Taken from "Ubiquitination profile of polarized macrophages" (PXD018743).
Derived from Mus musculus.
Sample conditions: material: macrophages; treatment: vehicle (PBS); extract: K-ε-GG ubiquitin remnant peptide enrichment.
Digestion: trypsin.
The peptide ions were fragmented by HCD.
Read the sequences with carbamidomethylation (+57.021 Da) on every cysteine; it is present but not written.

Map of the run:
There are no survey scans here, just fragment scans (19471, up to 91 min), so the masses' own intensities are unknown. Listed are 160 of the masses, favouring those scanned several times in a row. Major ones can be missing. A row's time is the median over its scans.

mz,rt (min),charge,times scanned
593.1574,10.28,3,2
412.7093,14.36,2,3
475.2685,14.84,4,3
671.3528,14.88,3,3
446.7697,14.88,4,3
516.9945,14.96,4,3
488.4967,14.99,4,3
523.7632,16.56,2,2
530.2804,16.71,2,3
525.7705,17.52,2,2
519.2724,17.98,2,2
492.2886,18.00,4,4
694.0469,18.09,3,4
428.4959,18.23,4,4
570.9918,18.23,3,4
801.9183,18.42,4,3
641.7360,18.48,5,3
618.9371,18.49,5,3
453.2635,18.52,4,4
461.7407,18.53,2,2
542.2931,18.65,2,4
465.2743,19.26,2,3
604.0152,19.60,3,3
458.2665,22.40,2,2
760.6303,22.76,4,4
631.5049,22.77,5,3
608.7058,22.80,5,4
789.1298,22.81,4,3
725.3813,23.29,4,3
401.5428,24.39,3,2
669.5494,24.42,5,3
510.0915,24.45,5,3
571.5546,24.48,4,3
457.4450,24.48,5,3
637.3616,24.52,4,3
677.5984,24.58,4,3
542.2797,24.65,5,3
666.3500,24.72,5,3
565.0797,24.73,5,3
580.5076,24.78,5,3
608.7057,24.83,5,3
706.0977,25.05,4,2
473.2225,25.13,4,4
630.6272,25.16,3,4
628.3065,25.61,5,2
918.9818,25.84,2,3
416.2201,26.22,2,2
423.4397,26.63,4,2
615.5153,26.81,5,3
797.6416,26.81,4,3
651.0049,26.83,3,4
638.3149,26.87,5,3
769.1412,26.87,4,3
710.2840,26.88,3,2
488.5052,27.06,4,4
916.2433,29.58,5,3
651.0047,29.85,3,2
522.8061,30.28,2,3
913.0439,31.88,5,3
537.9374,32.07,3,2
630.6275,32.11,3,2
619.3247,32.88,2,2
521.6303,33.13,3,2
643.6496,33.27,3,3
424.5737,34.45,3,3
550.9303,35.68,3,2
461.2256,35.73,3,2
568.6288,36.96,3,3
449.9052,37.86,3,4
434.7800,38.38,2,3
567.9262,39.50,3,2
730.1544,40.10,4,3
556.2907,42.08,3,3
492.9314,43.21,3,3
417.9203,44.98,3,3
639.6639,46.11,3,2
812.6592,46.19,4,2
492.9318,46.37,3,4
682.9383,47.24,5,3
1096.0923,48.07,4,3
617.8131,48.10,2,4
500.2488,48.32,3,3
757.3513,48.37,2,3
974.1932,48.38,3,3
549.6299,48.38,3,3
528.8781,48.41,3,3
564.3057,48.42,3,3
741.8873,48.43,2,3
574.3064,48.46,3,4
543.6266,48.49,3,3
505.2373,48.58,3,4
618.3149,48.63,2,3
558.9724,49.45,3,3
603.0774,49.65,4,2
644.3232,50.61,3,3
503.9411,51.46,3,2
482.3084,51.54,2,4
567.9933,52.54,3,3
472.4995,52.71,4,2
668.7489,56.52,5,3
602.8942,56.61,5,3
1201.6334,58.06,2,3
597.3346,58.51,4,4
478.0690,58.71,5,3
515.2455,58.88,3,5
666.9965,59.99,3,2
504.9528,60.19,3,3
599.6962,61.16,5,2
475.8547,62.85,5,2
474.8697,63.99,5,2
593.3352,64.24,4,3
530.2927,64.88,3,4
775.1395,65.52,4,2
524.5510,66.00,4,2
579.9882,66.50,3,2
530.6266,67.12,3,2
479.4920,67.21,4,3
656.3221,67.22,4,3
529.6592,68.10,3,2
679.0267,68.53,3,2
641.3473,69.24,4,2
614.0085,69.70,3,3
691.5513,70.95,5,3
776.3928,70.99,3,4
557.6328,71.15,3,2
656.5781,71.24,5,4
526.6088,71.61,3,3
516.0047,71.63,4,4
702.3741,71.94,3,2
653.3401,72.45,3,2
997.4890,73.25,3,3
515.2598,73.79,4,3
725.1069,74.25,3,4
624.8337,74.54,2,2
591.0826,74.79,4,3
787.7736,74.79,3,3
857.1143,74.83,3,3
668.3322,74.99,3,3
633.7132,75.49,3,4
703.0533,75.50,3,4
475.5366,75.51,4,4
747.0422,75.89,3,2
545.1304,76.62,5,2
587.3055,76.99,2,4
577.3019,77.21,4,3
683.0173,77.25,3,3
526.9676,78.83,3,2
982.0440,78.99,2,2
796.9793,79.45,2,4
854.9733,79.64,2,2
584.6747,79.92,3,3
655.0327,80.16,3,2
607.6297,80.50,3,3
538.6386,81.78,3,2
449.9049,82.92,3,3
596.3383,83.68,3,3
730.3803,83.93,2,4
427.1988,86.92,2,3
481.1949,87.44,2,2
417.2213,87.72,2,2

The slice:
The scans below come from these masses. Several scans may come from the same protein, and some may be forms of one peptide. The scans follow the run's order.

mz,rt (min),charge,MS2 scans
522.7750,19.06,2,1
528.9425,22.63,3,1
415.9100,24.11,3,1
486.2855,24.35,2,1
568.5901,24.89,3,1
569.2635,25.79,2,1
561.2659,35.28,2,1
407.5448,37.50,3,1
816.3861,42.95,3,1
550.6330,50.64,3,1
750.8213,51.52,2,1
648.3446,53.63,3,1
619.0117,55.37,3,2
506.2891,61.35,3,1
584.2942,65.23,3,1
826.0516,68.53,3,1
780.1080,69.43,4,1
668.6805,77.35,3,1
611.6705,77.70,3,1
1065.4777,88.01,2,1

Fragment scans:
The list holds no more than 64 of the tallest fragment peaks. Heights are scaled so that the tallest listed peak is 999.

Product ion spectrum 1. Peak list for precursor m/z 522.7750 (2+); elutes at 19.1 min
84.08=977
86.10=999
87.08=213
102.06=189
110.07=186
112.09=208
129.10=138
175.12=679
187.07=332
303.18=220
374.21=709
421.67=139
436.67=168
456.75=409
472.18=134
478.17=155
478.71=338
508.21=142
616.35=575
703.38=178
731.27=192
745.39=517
Proposed sequence: EGLEK(+114.04)AQR
P(correct): 99%
Source protein: DnaJ homolog subfamily C member 3 (Dnajc3, Q91YW3)
Peak assignments:
86.10: L/I immonium
374.21: y3
175.12: y1
616.35: y4
745.39: y5
187.07: b2
303.18: y2
112.09: R-17 immonium
102.06: a1

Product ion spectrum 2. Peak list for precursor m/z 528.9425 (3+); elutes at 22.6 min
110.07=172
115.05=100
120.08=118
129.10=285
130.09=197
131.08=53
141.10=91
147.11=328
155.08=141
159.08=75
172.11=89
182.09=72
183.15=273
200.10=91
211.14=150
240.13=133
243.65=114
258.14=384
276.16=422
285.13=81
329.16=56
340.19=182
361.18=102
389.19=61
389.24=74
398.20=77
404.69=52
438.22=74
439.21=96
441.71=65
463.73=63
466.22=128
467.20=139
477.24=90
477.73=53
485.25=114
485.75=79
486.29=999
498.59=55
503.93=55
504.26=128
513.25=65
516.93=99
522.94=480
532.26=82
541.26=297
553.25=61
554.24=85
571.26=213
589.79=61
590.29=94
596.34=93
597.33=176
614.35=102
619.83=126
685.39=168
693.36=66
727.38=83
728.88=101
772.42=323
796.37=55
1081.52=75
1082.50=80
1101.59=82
Proposed sequence: QAFHSK(+114.04)SAQPIEK
P(correct): 99%
Source protein: Cyclin-dependent kinase 6 (Cdk6, Q64261)
Peak assignments:
486.29: y4
522.94: parent-18(3+)
276.16: y2
258.14: y2-18
147.11: y1
772.42: y7
541.26: b9-18(2+)
129.10: y1-18
183.15: internal-PI-28
571.26: b5
130.09: y1-17
340.19: internal-PIE
597.33: y5-17
110.07: H immonium
685.39: y6
211.14: internal-PI
467.20: b4-17
466.22: b4-18
619.83: y10(2+)
120.08: F immonium
243.65: y4(2+)
614.35: y5
728.88: y12(2+)
596.34: y5-18
200.10: b2
477.24: b8-18(2+)
172.11: a2
554.24: b5-17
1101.59: y9
285.13: internal-FH
1082.50: b9-17
398.20: b6-18(2+)
1081.52: b9-18
159.08: internal-SA
389.24: y3
182.09: b2-18
693.36: y11(2+)
441.71: b7-18(2+)
589.79: b10-18(2+)
553.25: b5-18
329.16: b3-18
796.37: b6-17
131.08: internal-SA-28
477.73: b8-17(2+)

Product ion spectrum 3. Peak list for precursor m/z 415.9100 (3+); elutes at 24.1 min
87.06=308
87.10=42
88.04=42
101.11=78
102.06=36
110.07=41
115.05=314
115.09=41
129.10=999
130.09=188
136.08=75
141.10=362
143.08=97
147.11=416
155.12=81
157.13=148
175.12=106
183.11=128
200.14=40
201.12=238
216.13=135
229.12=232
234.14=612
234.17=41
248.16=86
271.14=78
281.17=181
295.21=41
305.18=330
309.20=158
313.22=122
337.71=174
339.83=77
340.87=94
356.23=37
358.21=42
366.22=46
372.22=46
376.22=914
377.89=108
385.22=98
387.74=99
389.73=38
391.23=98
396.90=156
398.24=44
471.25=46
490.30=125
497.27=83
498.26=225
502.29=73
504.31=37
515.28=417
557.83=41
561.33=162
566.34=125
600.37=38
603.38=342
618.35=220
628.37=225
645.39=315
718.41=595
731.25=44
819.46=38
Proposed sequence: KAISDLK(+114.04)AASK
P(correct): 99%
Source protein: DnaJ homolog subfamily C member 3 (Dnajc3, Q91YW3)
Peak assignments:
129.10: y1-18
376.22: y4
234.14: y2
515.28: b5
147.11: y1
305.18: y3
498.26: b5-17
628.37: b6
618.35: y5
130.09: y1-17
216.13: y2-18
183.11: b2-17
313.22: b3
385.22: internal-K(+114.04)AA
497.27: b5-18
101.11: a1
471.25: internal-DLK(+114.04)
366.22: y6(2+)
358.21: y4-18
88.04: D immonium
295.21: b3-18
200.14: b2
600.37: a6

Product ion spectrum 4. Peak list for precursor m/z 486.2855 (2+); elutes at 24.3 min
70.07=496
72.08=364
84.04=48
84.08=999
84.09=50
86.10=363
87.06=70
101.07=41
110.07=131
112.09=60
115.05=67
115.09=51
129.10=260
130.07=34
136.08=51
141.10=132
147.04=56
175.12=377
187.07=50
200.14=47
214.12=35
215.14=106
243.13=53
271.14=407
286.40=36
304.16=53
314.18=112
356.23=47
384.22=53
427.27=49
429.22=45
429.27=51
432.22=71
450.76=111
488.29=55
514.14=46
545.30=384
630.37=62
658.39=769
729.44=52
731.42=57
Proposed sequence: AK(+114.04)ILQER
P(correct): 45%
Alternative assignments: AK(+114.04)LLQER (prob. 45%)
Source protein: BTB/POZ domain-containing protein KCTD5 (Kctd5, Q8VC57) (or a close relative)
Peak assignments, assuming the first:
658.39: y5
545.30: y4
175.12: y1
86.10: L/I immonium
314.18: b2
450.76: y6(2+)
432.22: y3
112.09: R-17 immonium
304.16: y2
427.27: b3
84.04: E-18 immonium
101.07: Q immonium

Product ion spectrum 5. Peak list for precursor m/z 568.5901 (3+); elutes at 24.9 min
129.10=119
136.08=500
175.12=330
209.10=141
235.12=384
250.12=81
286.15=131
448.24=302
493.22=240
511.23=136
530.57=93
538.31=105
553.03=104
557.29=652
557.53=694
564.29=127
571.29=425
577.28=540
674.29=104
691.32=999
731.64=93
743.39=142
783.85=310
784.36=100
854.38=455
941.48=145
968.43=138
Proposed sequence: HPGDSK(+114.04)NYNECIR
P(correct): 99%
Source protein: Ubiquitin-conjugating enzyme E2 Z (Ube2z, Q3UE37)
Peak assignments:
691.32: y5
577.28: y4
136.08: Y immonium
854.38: y6
235.12: b2
175.12: y1
783.85: y12(2+)
448.24: y3
968.43: y7
674.29: y5-17

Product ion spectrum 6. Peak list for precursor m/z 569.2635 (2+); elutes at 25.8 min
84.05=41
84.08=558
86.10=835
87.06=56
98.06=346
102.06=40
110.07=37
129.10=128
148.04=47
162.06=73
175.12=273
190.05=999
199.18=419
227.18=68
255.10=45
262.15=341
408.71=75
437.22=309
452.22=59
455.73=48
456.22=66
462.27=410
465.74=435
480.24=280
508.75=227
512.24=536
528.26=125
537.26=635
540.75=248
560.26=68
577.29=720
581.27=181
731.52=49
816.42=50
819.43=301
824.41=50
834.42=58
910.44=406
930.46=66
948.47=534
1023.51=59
Proposed sequence: (+42.01)-M(+15.99)EK(+114.04)DSLSR
P(correct): 99%
Source protein: Cyclin-dependent kinase 6 (Cdk6, Q64261)
Peak assignments:
190.05: b1
86.10: L/I immonium
577.29: y5
537.26: parent-64(2+)
948.47: y7
465.74: y7-18(2+)
462.27: y4
262.15: y2
819.43: y6
175.12: y1
162.06: a1
560.26: parent-18(2+)
930.46: y7-18
255.10: b2-64
84.05: E-18 immonium
102.06: E immonium

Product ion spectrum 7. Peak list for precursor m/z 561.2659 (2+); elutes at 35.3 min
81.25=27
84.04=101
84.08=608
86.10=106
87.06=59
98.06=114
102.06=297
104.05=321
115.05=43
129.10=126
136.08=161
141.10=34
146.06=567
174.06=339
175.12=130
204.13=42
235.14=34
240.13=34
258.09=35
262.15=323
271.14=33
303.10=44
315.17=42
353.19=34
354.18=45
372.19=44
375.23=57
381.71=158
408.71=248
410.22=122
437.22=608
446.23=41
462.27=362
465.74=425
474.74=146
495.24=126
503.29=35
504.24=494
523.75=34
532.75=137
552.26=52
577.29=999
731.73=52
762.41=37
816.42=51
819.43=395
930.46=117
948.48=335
Relative to scan 6, this peptide measures about 16.00 Da lighter. The peaks in common include scan 6's y1, y2, y4, y5, y6 and y7. Moved by the same mass: scan 6's b1 to 174.06.
Proposed sequence: (+42.01)-MEK(+114.04)DSLSR
P(correct): 99%
Source protein: Cyclin-dependent kinase 6 (Cdk6, Q64261)
Peak assignments:
577.29: y5
146.06: a1
465.74: y7-18(2+)
819.43: y6
462.27: y4
174.06: b1
948.48: y7
262.15: y2
104.05: M immonium
102.06: E immonium
474.74: y7(2+)
175.12: y1
410.22: y6(2+)
930.46: y7-18
86.10: L/I immonium
84.04: E-18 immonium
375.23: y3
552.26: parent-18(2+)
354.18: internal-EK(+114.04)-18
372.19: internal-EK(+114.04)
303.10: b2

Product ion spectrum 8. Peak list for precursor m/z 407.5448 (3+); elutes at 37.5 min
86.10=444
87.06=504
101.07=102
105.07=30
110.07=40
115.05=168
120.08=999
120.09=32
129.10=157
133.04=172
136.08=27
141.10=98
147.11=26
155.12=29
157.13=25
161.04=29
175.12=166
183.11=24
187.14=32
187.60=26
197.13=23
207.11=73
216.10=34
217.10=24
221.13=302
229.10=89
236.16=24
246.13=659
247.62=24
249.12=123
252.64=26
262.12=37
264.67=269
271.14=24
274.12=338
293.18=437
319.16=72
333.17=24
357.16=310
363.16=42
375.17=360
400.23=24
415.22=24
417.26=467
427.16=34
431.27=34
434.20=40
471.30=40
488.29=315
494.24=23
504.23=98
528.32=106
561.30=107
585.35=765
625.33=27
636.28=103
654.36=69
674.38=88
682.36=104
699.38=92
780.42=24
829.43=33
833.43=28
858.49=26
Proposed sequence: CLTFNPAK(+114.04)R
P(correct): 99%
Source protein: Cyclin-dependent kinase 6 (Cdk6, Q64261)
Peak assignments:
120.08: F immonium
585.35: y4
246.13: a2
87.06: N immonium
417.26: y2
86.10: L/I immonium
293.18: y4(2+)
375.17: b3
274.12: b2
488.29: y3
357.16: b3-18
221.13: internal-TF-28
133.04: a1
175.12: y1
249.12: internal-TF
682.36: y5-17
636.28: b5
504.23: b4-18
699.38: y5
363.16: internal-TFN
262.12: internal-FN
829.43: y6-17
400.23: y2-17
415.22: y6-17(2+)

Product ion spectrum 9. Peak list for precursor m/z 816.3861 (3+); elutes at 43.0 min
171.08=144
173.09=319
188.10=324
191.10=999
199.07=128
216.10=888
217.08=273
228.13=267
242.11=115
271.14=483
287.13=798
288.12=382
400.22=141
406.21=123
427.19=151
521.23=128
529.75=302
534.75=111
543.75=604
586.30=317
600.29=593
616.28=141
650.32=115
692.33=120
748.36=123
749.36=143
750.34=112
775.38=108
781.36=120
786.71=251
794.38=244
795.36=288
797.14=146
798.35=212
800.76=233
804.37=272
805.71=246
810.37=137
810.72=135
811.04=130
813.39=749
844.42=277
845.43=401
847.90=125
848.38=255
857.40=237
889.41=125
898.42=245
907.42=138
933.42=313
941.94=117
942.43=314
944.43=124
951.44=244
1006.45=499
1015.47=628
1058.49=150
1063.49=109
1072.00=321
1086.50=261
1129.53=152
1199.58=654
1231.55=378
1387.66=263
Proposed sequence: YK(+114.04)DNLNSHLPSNQSTSELNTA
P(correct): 99%
Source protein: Cyclin-dependent kinase 6 (Cdk6, Q64261)
Peak assignments:
191.10: y2
216.10: internal-QS
287.13: y3-18
813.39: b13(2+)
1199.58: b9
1015.47: b17(2+)
543.75: b8(2+)
600.29: b9(2+)
1006.45: b17-18(2+)
288.12: y3-17
1231.55: y12-17
188.10: internal-QS-28
1072.00: b18(2+)
173.09: y2-18
942.43: b16-17(2+)
933.42: y9-17
217.08: internal-SE
804.37: y8-18
228.13: internal-NL
1086.50: b8
848.38: b14-17(2+)
898.42: b15-18(2+)
427.19: internal-PSNQ
749.36: b12(2+)
400.22: y4-18
616.28: y6-18
907.42: b15(2+)
810.37: parent-18(3+)
810.72: parent-17(3+)
521.23: b3
199.07: internal-SE-18
847.90: b14-18(2+)
748.36: b5
406.21: b2
692.33: b11(2+)
941.94: b16-18(2+)
534.75: b8-18(2+)
1063.49: b18-17(2+)

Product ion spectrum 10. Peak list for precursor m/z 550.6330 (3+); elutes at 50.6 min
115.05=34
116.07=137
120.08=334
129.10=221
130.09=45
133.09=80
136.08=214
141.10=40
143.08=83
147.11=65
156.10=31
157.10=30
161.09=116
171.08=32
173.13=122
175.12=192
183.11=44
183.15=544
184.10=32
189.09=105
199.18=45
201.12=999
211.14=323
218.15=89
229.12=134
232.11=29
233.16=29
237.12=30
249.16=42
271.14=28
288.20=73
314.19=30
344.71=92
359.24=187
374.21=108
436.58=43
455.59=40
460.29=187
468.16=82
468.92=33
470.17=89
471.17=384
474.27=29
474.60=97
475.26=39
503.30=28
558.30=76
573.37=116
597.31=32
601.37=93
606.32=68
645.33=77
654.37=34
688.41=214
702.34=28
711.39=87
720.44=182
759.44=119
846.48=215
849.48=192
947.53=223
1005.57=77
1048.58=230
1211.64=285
Proposed sequence: DLPIYTTSASK(+114.04)AIR
P(correct): 99%
Source protein: Palmitoyltransferase ZDHHC20 (Zdhhc20, Q5Y5T1)
Peak assignments:
201.12: a2
183.15: internal-LP-28
211.14: internal-LP
1211.64: y10
1048.58: y9
947.53: y8
846.48: y7
136.08: Y immonium
688.41: y5
175.12: y1
359.24: y3
229.12: b2
759.44: y6
161.09: internal-TS-28
374.21: internal-PIY
189.09: internal-TS
474.60: y12(3+)
601.37: y4
344.71: y5(2+)
711.39: y12(2+)
288.20: y2
606.32: y10(2+)
475.26: internal-PIYT
171.08: internal-TS-18
597.31: y10-18(2+)
474.27: y8(2+)

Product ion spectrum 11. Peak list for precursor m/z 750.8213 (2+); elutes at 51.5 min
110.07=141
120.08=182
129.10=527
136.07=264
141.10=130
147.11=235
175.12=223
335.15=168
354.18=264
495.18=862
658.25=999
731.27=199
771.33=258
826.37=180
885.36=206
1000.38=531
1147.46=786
Proposed sequence: (-17.03)-QK(+114.04)FDNLYCCR
P(correct): 99%
Source protein: Putative adenosylhomocysteinase 3 (Ahcyl2, Q68FL4) (or a close relative)
Peak assignments:
658.25: y4
495.18: y3
1147.46: y8
1000.38: y7
136.07: Y immonium
354.18: b2
771.33: y5
175.12: y1
885.36: y6
120.08: F immonium
826.37: b6-17
335.15: y2

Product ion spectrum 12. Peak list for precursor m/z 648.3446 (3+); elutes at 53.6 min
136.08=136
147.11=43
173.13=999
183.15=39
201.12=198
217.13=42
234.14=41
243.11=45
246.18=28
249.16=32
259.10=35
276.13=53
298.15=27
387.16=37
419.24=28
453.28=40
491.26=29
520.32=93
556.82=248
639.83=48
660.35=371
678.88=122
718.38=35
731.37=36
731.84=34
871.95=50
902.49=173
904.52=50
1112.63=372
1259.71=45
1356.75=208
Proposed sequence: SIGSNQPFPIK(+114.04)PLSESK
P(correct): 99%
Source protein: Palmitoyltransferase ZDHHC20 (Zdhhc20, Q5Y5T1)
Peak assignments:
173.13: a2
1112.63: y9
660.35: y6
556.82: y9(2+)
1356.75: y11
201.12: b2
902.49: y7
678.88: y11(2+)
871.95: y15(2+)
243.11: internal-NQ
1259.71: y10
147.11: y1
234.14: y2
453.28: internal-PIK(+114.04)
387.16: internal-GSNQ
259.10: internal-GSN

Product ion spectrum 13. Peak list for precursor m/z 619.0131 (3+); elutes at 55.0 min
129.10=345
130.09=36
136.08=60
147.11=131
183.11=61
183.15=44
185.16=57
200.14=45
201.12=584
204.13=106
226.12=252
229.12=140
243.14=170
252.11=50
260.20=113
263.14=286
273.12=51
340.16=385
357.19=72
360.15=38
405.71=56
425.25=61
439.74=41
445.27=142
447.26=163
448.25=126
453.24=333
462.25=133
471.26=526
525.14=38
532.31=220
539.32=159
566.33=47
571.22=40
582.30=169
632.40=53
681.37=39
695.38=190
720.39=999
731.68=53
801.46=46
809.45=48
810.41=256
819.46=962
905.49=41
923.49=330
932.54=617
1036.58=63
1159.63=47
Proposed sequence: DLK(+114.04)PQNILVTSSGQIK
P(correct): 99%
Source protein: Cyclin-dependent kinase 6 (Cdk6, Q64261)
Peak assignments:
720.39: y7
819.46: y8
932.54: y9
201.12: a2
471.26: b3
340.16: internal-PQN
129.10: y1-18
453.24: b3-18
923.49: b7
810.41: b6
226.12: internal-PQ
532.31: y5
582.30: internal-K(+114.04)PQN
445.27: y4
229.12: b2
462.25: b7(2+)
147.11: y1
260.20: y2
1036.58: b8
405.71: b6(2+)
273.12: internal-SGQ
566.33: internal-PQNIL
905.49: b7-18
360.15: internal-SSGQ
130.09: y1-17

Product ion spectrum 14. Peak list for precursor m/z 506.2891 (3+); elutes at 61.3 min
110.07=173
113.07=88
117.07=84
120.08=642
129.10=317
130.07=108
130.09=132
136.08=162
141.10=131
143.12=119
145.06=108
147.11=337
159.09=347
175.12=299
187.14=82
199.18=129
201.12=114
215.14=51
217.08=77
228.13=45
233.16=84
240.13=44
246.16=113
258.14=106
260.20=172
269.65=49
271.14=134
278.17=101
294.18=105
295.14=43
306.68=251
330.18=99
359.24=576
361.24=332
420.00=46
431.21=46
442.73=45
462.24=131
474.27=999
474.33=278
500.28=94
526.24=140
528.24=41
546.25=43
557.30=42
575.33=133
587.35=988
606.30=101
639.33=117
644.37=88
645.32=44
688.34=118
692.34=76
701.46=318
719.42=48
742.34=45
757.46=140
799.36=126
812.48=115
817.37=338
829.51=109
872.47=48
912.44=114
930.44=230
Proposed sequence: SGLK(+114.04)GMQNLLTIK
P(correct): 99%
Source protein: DENN domain-containing protein 1C (Dennd1c, Q8CFK6)
Peak assignments:
147.11: y1
361.24: y3
701.46: y6
129.10: y1-18
474.33: y4
930.44: b8
260.20: y2
130.09: y1-17
688.34: b6
812.48: y7-17
912.44: b8-18
829.51: y7
145.06: b2
258.14: b3
117.07: a2
431.21: internal-K(+114.04)GM
240.13: b3-18
557.30: b5

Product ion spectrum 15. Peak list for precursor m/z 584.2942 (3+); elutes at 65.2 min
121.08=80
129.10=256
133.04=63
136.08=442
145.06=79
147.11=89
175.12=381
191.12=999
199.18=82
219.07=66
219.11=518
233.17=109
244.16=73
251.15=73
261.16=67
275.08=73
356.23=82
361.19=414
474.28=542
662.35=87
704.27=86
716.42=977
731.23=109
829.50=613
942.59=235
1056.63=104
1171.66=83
Proposed sequence: FASGGCDNLIK(+114.04)LWR
P(correct): 99%
Source protein: Protein SEC13 homolog (Sec13, Q9D1M0)
Peak assignments:
191.12: a2
716.42: y4
829.50: y5
474.28: y3
219.11: b2
361.19: y2
175.12: y1
942.59: y6
1056.63: y7
1171.66: y8
356.23: internal-IK(+114.04)
145.06: internal-SG
275.08: internal-GGC
133.04: C(cam) immonium

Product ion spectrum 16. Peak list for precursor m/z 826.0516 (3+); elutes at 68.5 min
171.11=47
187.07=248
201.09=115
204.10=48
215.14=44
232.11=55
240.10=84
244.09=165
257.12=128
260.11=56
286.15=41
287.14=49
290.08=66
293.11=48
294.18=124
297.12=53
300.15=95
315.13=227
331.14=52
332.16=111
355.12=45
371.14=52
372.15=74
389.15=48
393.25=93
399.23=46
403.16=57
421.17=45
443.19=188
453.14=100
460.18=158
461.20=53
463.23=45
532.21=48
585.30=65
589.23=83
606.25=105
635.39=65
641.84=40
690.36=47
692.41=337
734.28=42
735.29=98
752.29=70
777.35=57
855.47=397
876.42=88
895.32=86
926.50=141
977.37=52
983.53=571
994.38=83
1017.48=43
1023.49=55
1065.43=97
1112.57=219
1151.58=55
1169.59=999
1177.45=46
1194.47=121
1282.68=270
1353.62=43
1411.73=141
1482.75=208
Proposed sequence: ADQQYECVAEIGEGAYGK(+114.04)VFK
P(correct): 99%
Source protein: Cyclin-dependent kinase 6 (Cdk6, Q64261)
Peak assignments:
1169.59: y10
983.53: y8
855.47: y6
692.41: y5
1282.68: y11
187.07: b2
315.13: b3
1112.57: y9
1482.75: y13
443.19: b4
244.09: internal-DQ
460.18: internal-ECVA
1411.73: y12
926.50: y7
257.12: internal-QQ
294.18: y2
1194.47: b10
201.09: internal-AE
606.25: b5
453.14: internal-YEC
735.29: b6
1065.43: b9
300.15: internal-VAE
393.25: y3
895.32: b7
994.38: b8
589.23: b5-17
372.15: internal-DQQ
290.08: internal-EC
635.39: y4
585.30: y10(2+)
403.16: internal-QYE-18
260.11: internal-CV
232.11: internal-CV-28
1151.58: y10-18
297.12: b3-18
331.14: internal-CVA
371.14: internal-ECV-18
977.37: b8-17
287.14: a3
293.11: internal-YE
389.15: internal-ECV
171.11: internal-VA
399.23: internal-GK(+114.04)V
1177.45: b10-17
421.17: internal-QYE
463.23: internal-YGK(+114.04)
1017.48: y17(2+)
641.84: y11(2+)

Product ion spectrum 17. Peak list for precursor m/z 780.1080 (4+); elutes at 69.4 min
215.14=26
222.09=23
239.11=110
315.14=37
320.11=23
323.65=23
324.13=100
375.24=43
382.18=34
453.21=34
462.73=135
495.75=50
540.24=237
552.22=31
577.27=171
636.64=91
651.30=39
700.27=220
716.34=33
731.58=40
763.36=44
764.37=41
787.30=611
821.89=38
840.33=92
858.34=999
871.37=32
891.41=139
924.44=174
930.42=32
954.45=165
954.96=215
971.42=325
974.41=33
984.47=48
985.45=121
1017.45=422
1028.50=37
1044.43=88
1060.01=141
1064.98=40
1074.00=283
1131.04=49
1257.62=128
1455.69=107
Proposed sequence: GHEGPVWQVAWAHPM(+15.99)YGNILASCSYDR
P(correct): 99%
Source protein: Protein SEC13 homolog (Sec13, Q9D1M0)
Peak assignments:
858.34: y7
787.30: y6
1017.45: b18(2+)
971.42: y8
1074.00: b19(2+)
540.24: y4
700.27: y5
577.27: b6
891.41: b8
1455.69: b13
324.13: b3
840.33: y7-18
495.75: b9(2+)
763.36: b7
1064.98: b19-18(2+)
651.30: b12-17(2+)
315.14: internal-WQ
453.21: y3
382.18: b7(2+)
716.34: b19(3+)

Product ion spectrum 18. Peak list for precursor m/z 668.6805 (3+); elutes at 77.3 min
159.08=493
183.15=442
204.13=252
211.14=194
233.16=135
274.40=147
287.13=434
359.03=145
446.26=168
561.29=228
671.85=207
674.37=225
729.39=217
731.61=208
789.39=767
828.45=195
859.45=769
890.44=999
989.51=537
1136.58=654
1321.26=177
Proposed sequence: SAQPIEK(+114.04)FVTDIDELGK
P(correct): 99%
Source protein: Cyclin-dependent kinase 6 (Cdk6, Q64261)
Peak assignments:
890.44: y8
859.45: y14(2+)
789.39: y7
1136.58: y10
989.51: y9
159.08: b2
183.15: internal-PI-28
287.13: b3
204.13: y2
561.29: y5
674.37: y6
729.39: internal-PIEK(+114.04)F
211.14: internal-PI
446.26: y4

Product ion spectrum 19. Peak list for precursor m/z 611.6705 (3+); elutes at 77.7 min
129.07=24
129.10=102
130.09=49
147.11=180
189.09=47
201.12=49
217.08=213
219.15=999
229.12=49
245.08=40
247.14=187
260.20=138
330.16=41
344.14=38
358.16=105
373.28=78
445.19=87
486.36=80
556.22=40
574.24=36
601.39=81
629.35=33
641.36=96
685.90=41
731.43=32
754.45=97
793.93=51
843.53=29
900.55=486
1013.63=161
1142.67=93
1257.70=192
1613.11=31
Proposed sequence: FVTDIDELGK(+114.04)DLLLK
P(correct): 99%
Source protein: Cyclin-dependent kinase 6 (Cdk6, Q64261)
Peak assignments:
219.15: a2
900.55: y7
217.08: internal-TD
1257.70: y10
247.14: b2
147.11: y1
1013.63: y8
260.20: y2
358.16: internal-IDE
129.10: y1-18
1142.67: y9
445.19: internal-TDID
601.39: y5
486.36: y4
373.28: y3
793.93: y13(2+)
130.09: y1-17
229.12: internal-DI
201.12: internal-VT
189.09: internal-TD-28
330.16: internal-TDI
685.90: y11(2+)
245.08: internal-DE
629.35: y10(2+)
843.53: y6

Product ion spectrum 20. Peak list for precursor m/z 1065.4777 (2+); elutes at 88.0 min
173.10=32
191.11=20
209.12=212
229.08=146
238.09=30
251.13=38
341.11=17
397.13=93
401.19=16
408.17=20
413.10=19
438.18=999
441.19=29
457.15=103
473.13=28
Proposed sequence: no reliable match

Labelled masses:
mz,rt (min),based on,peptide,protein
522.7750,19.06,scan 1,EGLEK(+114.04)AQR,Dnajc3
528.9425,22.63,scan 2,QAFHSK(+114.04)SAQPIEK,Cdk6
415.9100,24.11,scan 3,KAISDLK(+114.04)AASK,Dnajc3
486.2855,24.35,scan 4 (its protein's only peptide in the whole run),AK(+114.04)ILQER (I or L uncertain),Kctd5 (or a close relative) (rests on one peptide)
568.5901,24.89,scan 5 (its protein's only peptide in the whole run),HPGDSK(+114.04)NYNECIR,Ube2z (rests on one peptide)
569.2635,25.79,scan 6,(+42.01)-M(+15.99)EK(+114.04)DSLSR,Cdk6
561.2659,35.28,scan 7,(+42.01)-MEK(+114.04)DSLSR,Cdk6
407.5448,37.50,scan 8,CLTFNPAK(+114.04)R,Cdk6
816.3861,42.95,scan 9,YK(+114.04)DNLNSHLPSNQSTSELNTA,Cdk6
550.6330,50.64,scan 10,DLPIYTTSASK(+114.04)AIR,Zdhhc20
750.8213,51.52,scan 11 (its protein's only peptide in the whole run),(-17.03)-QK(+114.04)FDNLYCCR,Ahcyl2 (or a close relative) (rests on one peptide)
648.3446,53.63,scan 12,SIGSNQPFPIK(+114.04)PLSESK,Zdhhc20
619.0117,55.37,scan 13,DLK(+114.04)PQNILVTSSGQIK,Cdk6
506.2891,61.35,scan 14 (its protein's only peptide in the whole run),SGLK(+114.04)GMQNLLTIK,Dennd1c (rests on one peptide)
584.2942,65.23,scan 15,FASGGCDNLIK(+114.04)LWR,Sec13
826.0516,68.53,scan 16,ADQQYECVAEIGEGAYGK(+114.04)VFK,Cdk6
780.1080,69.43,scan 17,GHEGPVWQVAWAHPM(+15.99)YGNILASCSYDR,Sec13
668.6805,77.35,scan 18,SAQPIEK(+114.04)FVTDIDELGK,Cdk6
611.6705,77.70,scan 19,FVTDIDELGK(+114.04)DLLLK,Cdk6
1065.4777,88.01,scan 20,not assigned,-

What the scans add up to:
- Scans 1 and 3: 2 peptides of DnaJ homolog subfamily C member 3 (Dnajc3, Q91YW3). These scans cover residues 206-216 and 378-385 of its 504 residues.
- Scans 2, 6, 7, 8, 9, 13, 16, 18 and 19: 8 peptides of Cyclin-dependent kinase 6 (Cdk6, Q64261). These scans cover residues 1-29, 145-160, 252-288 and 306-326 of its 326 residues.
- Scans 10 and 12: 2 peptides of Palmitoyltransferase ZDHHC20 (Zdhhc20, Q5Y5T1). These scans cover residues 113-126 and 330-346 of its 380 residues.
- Scans 15 and 17: 2 peptides of Protein SEC13 homolog (Sec13, Q9D1M0). These scans cover residues 55-81 and 182-195 of its 322 residues.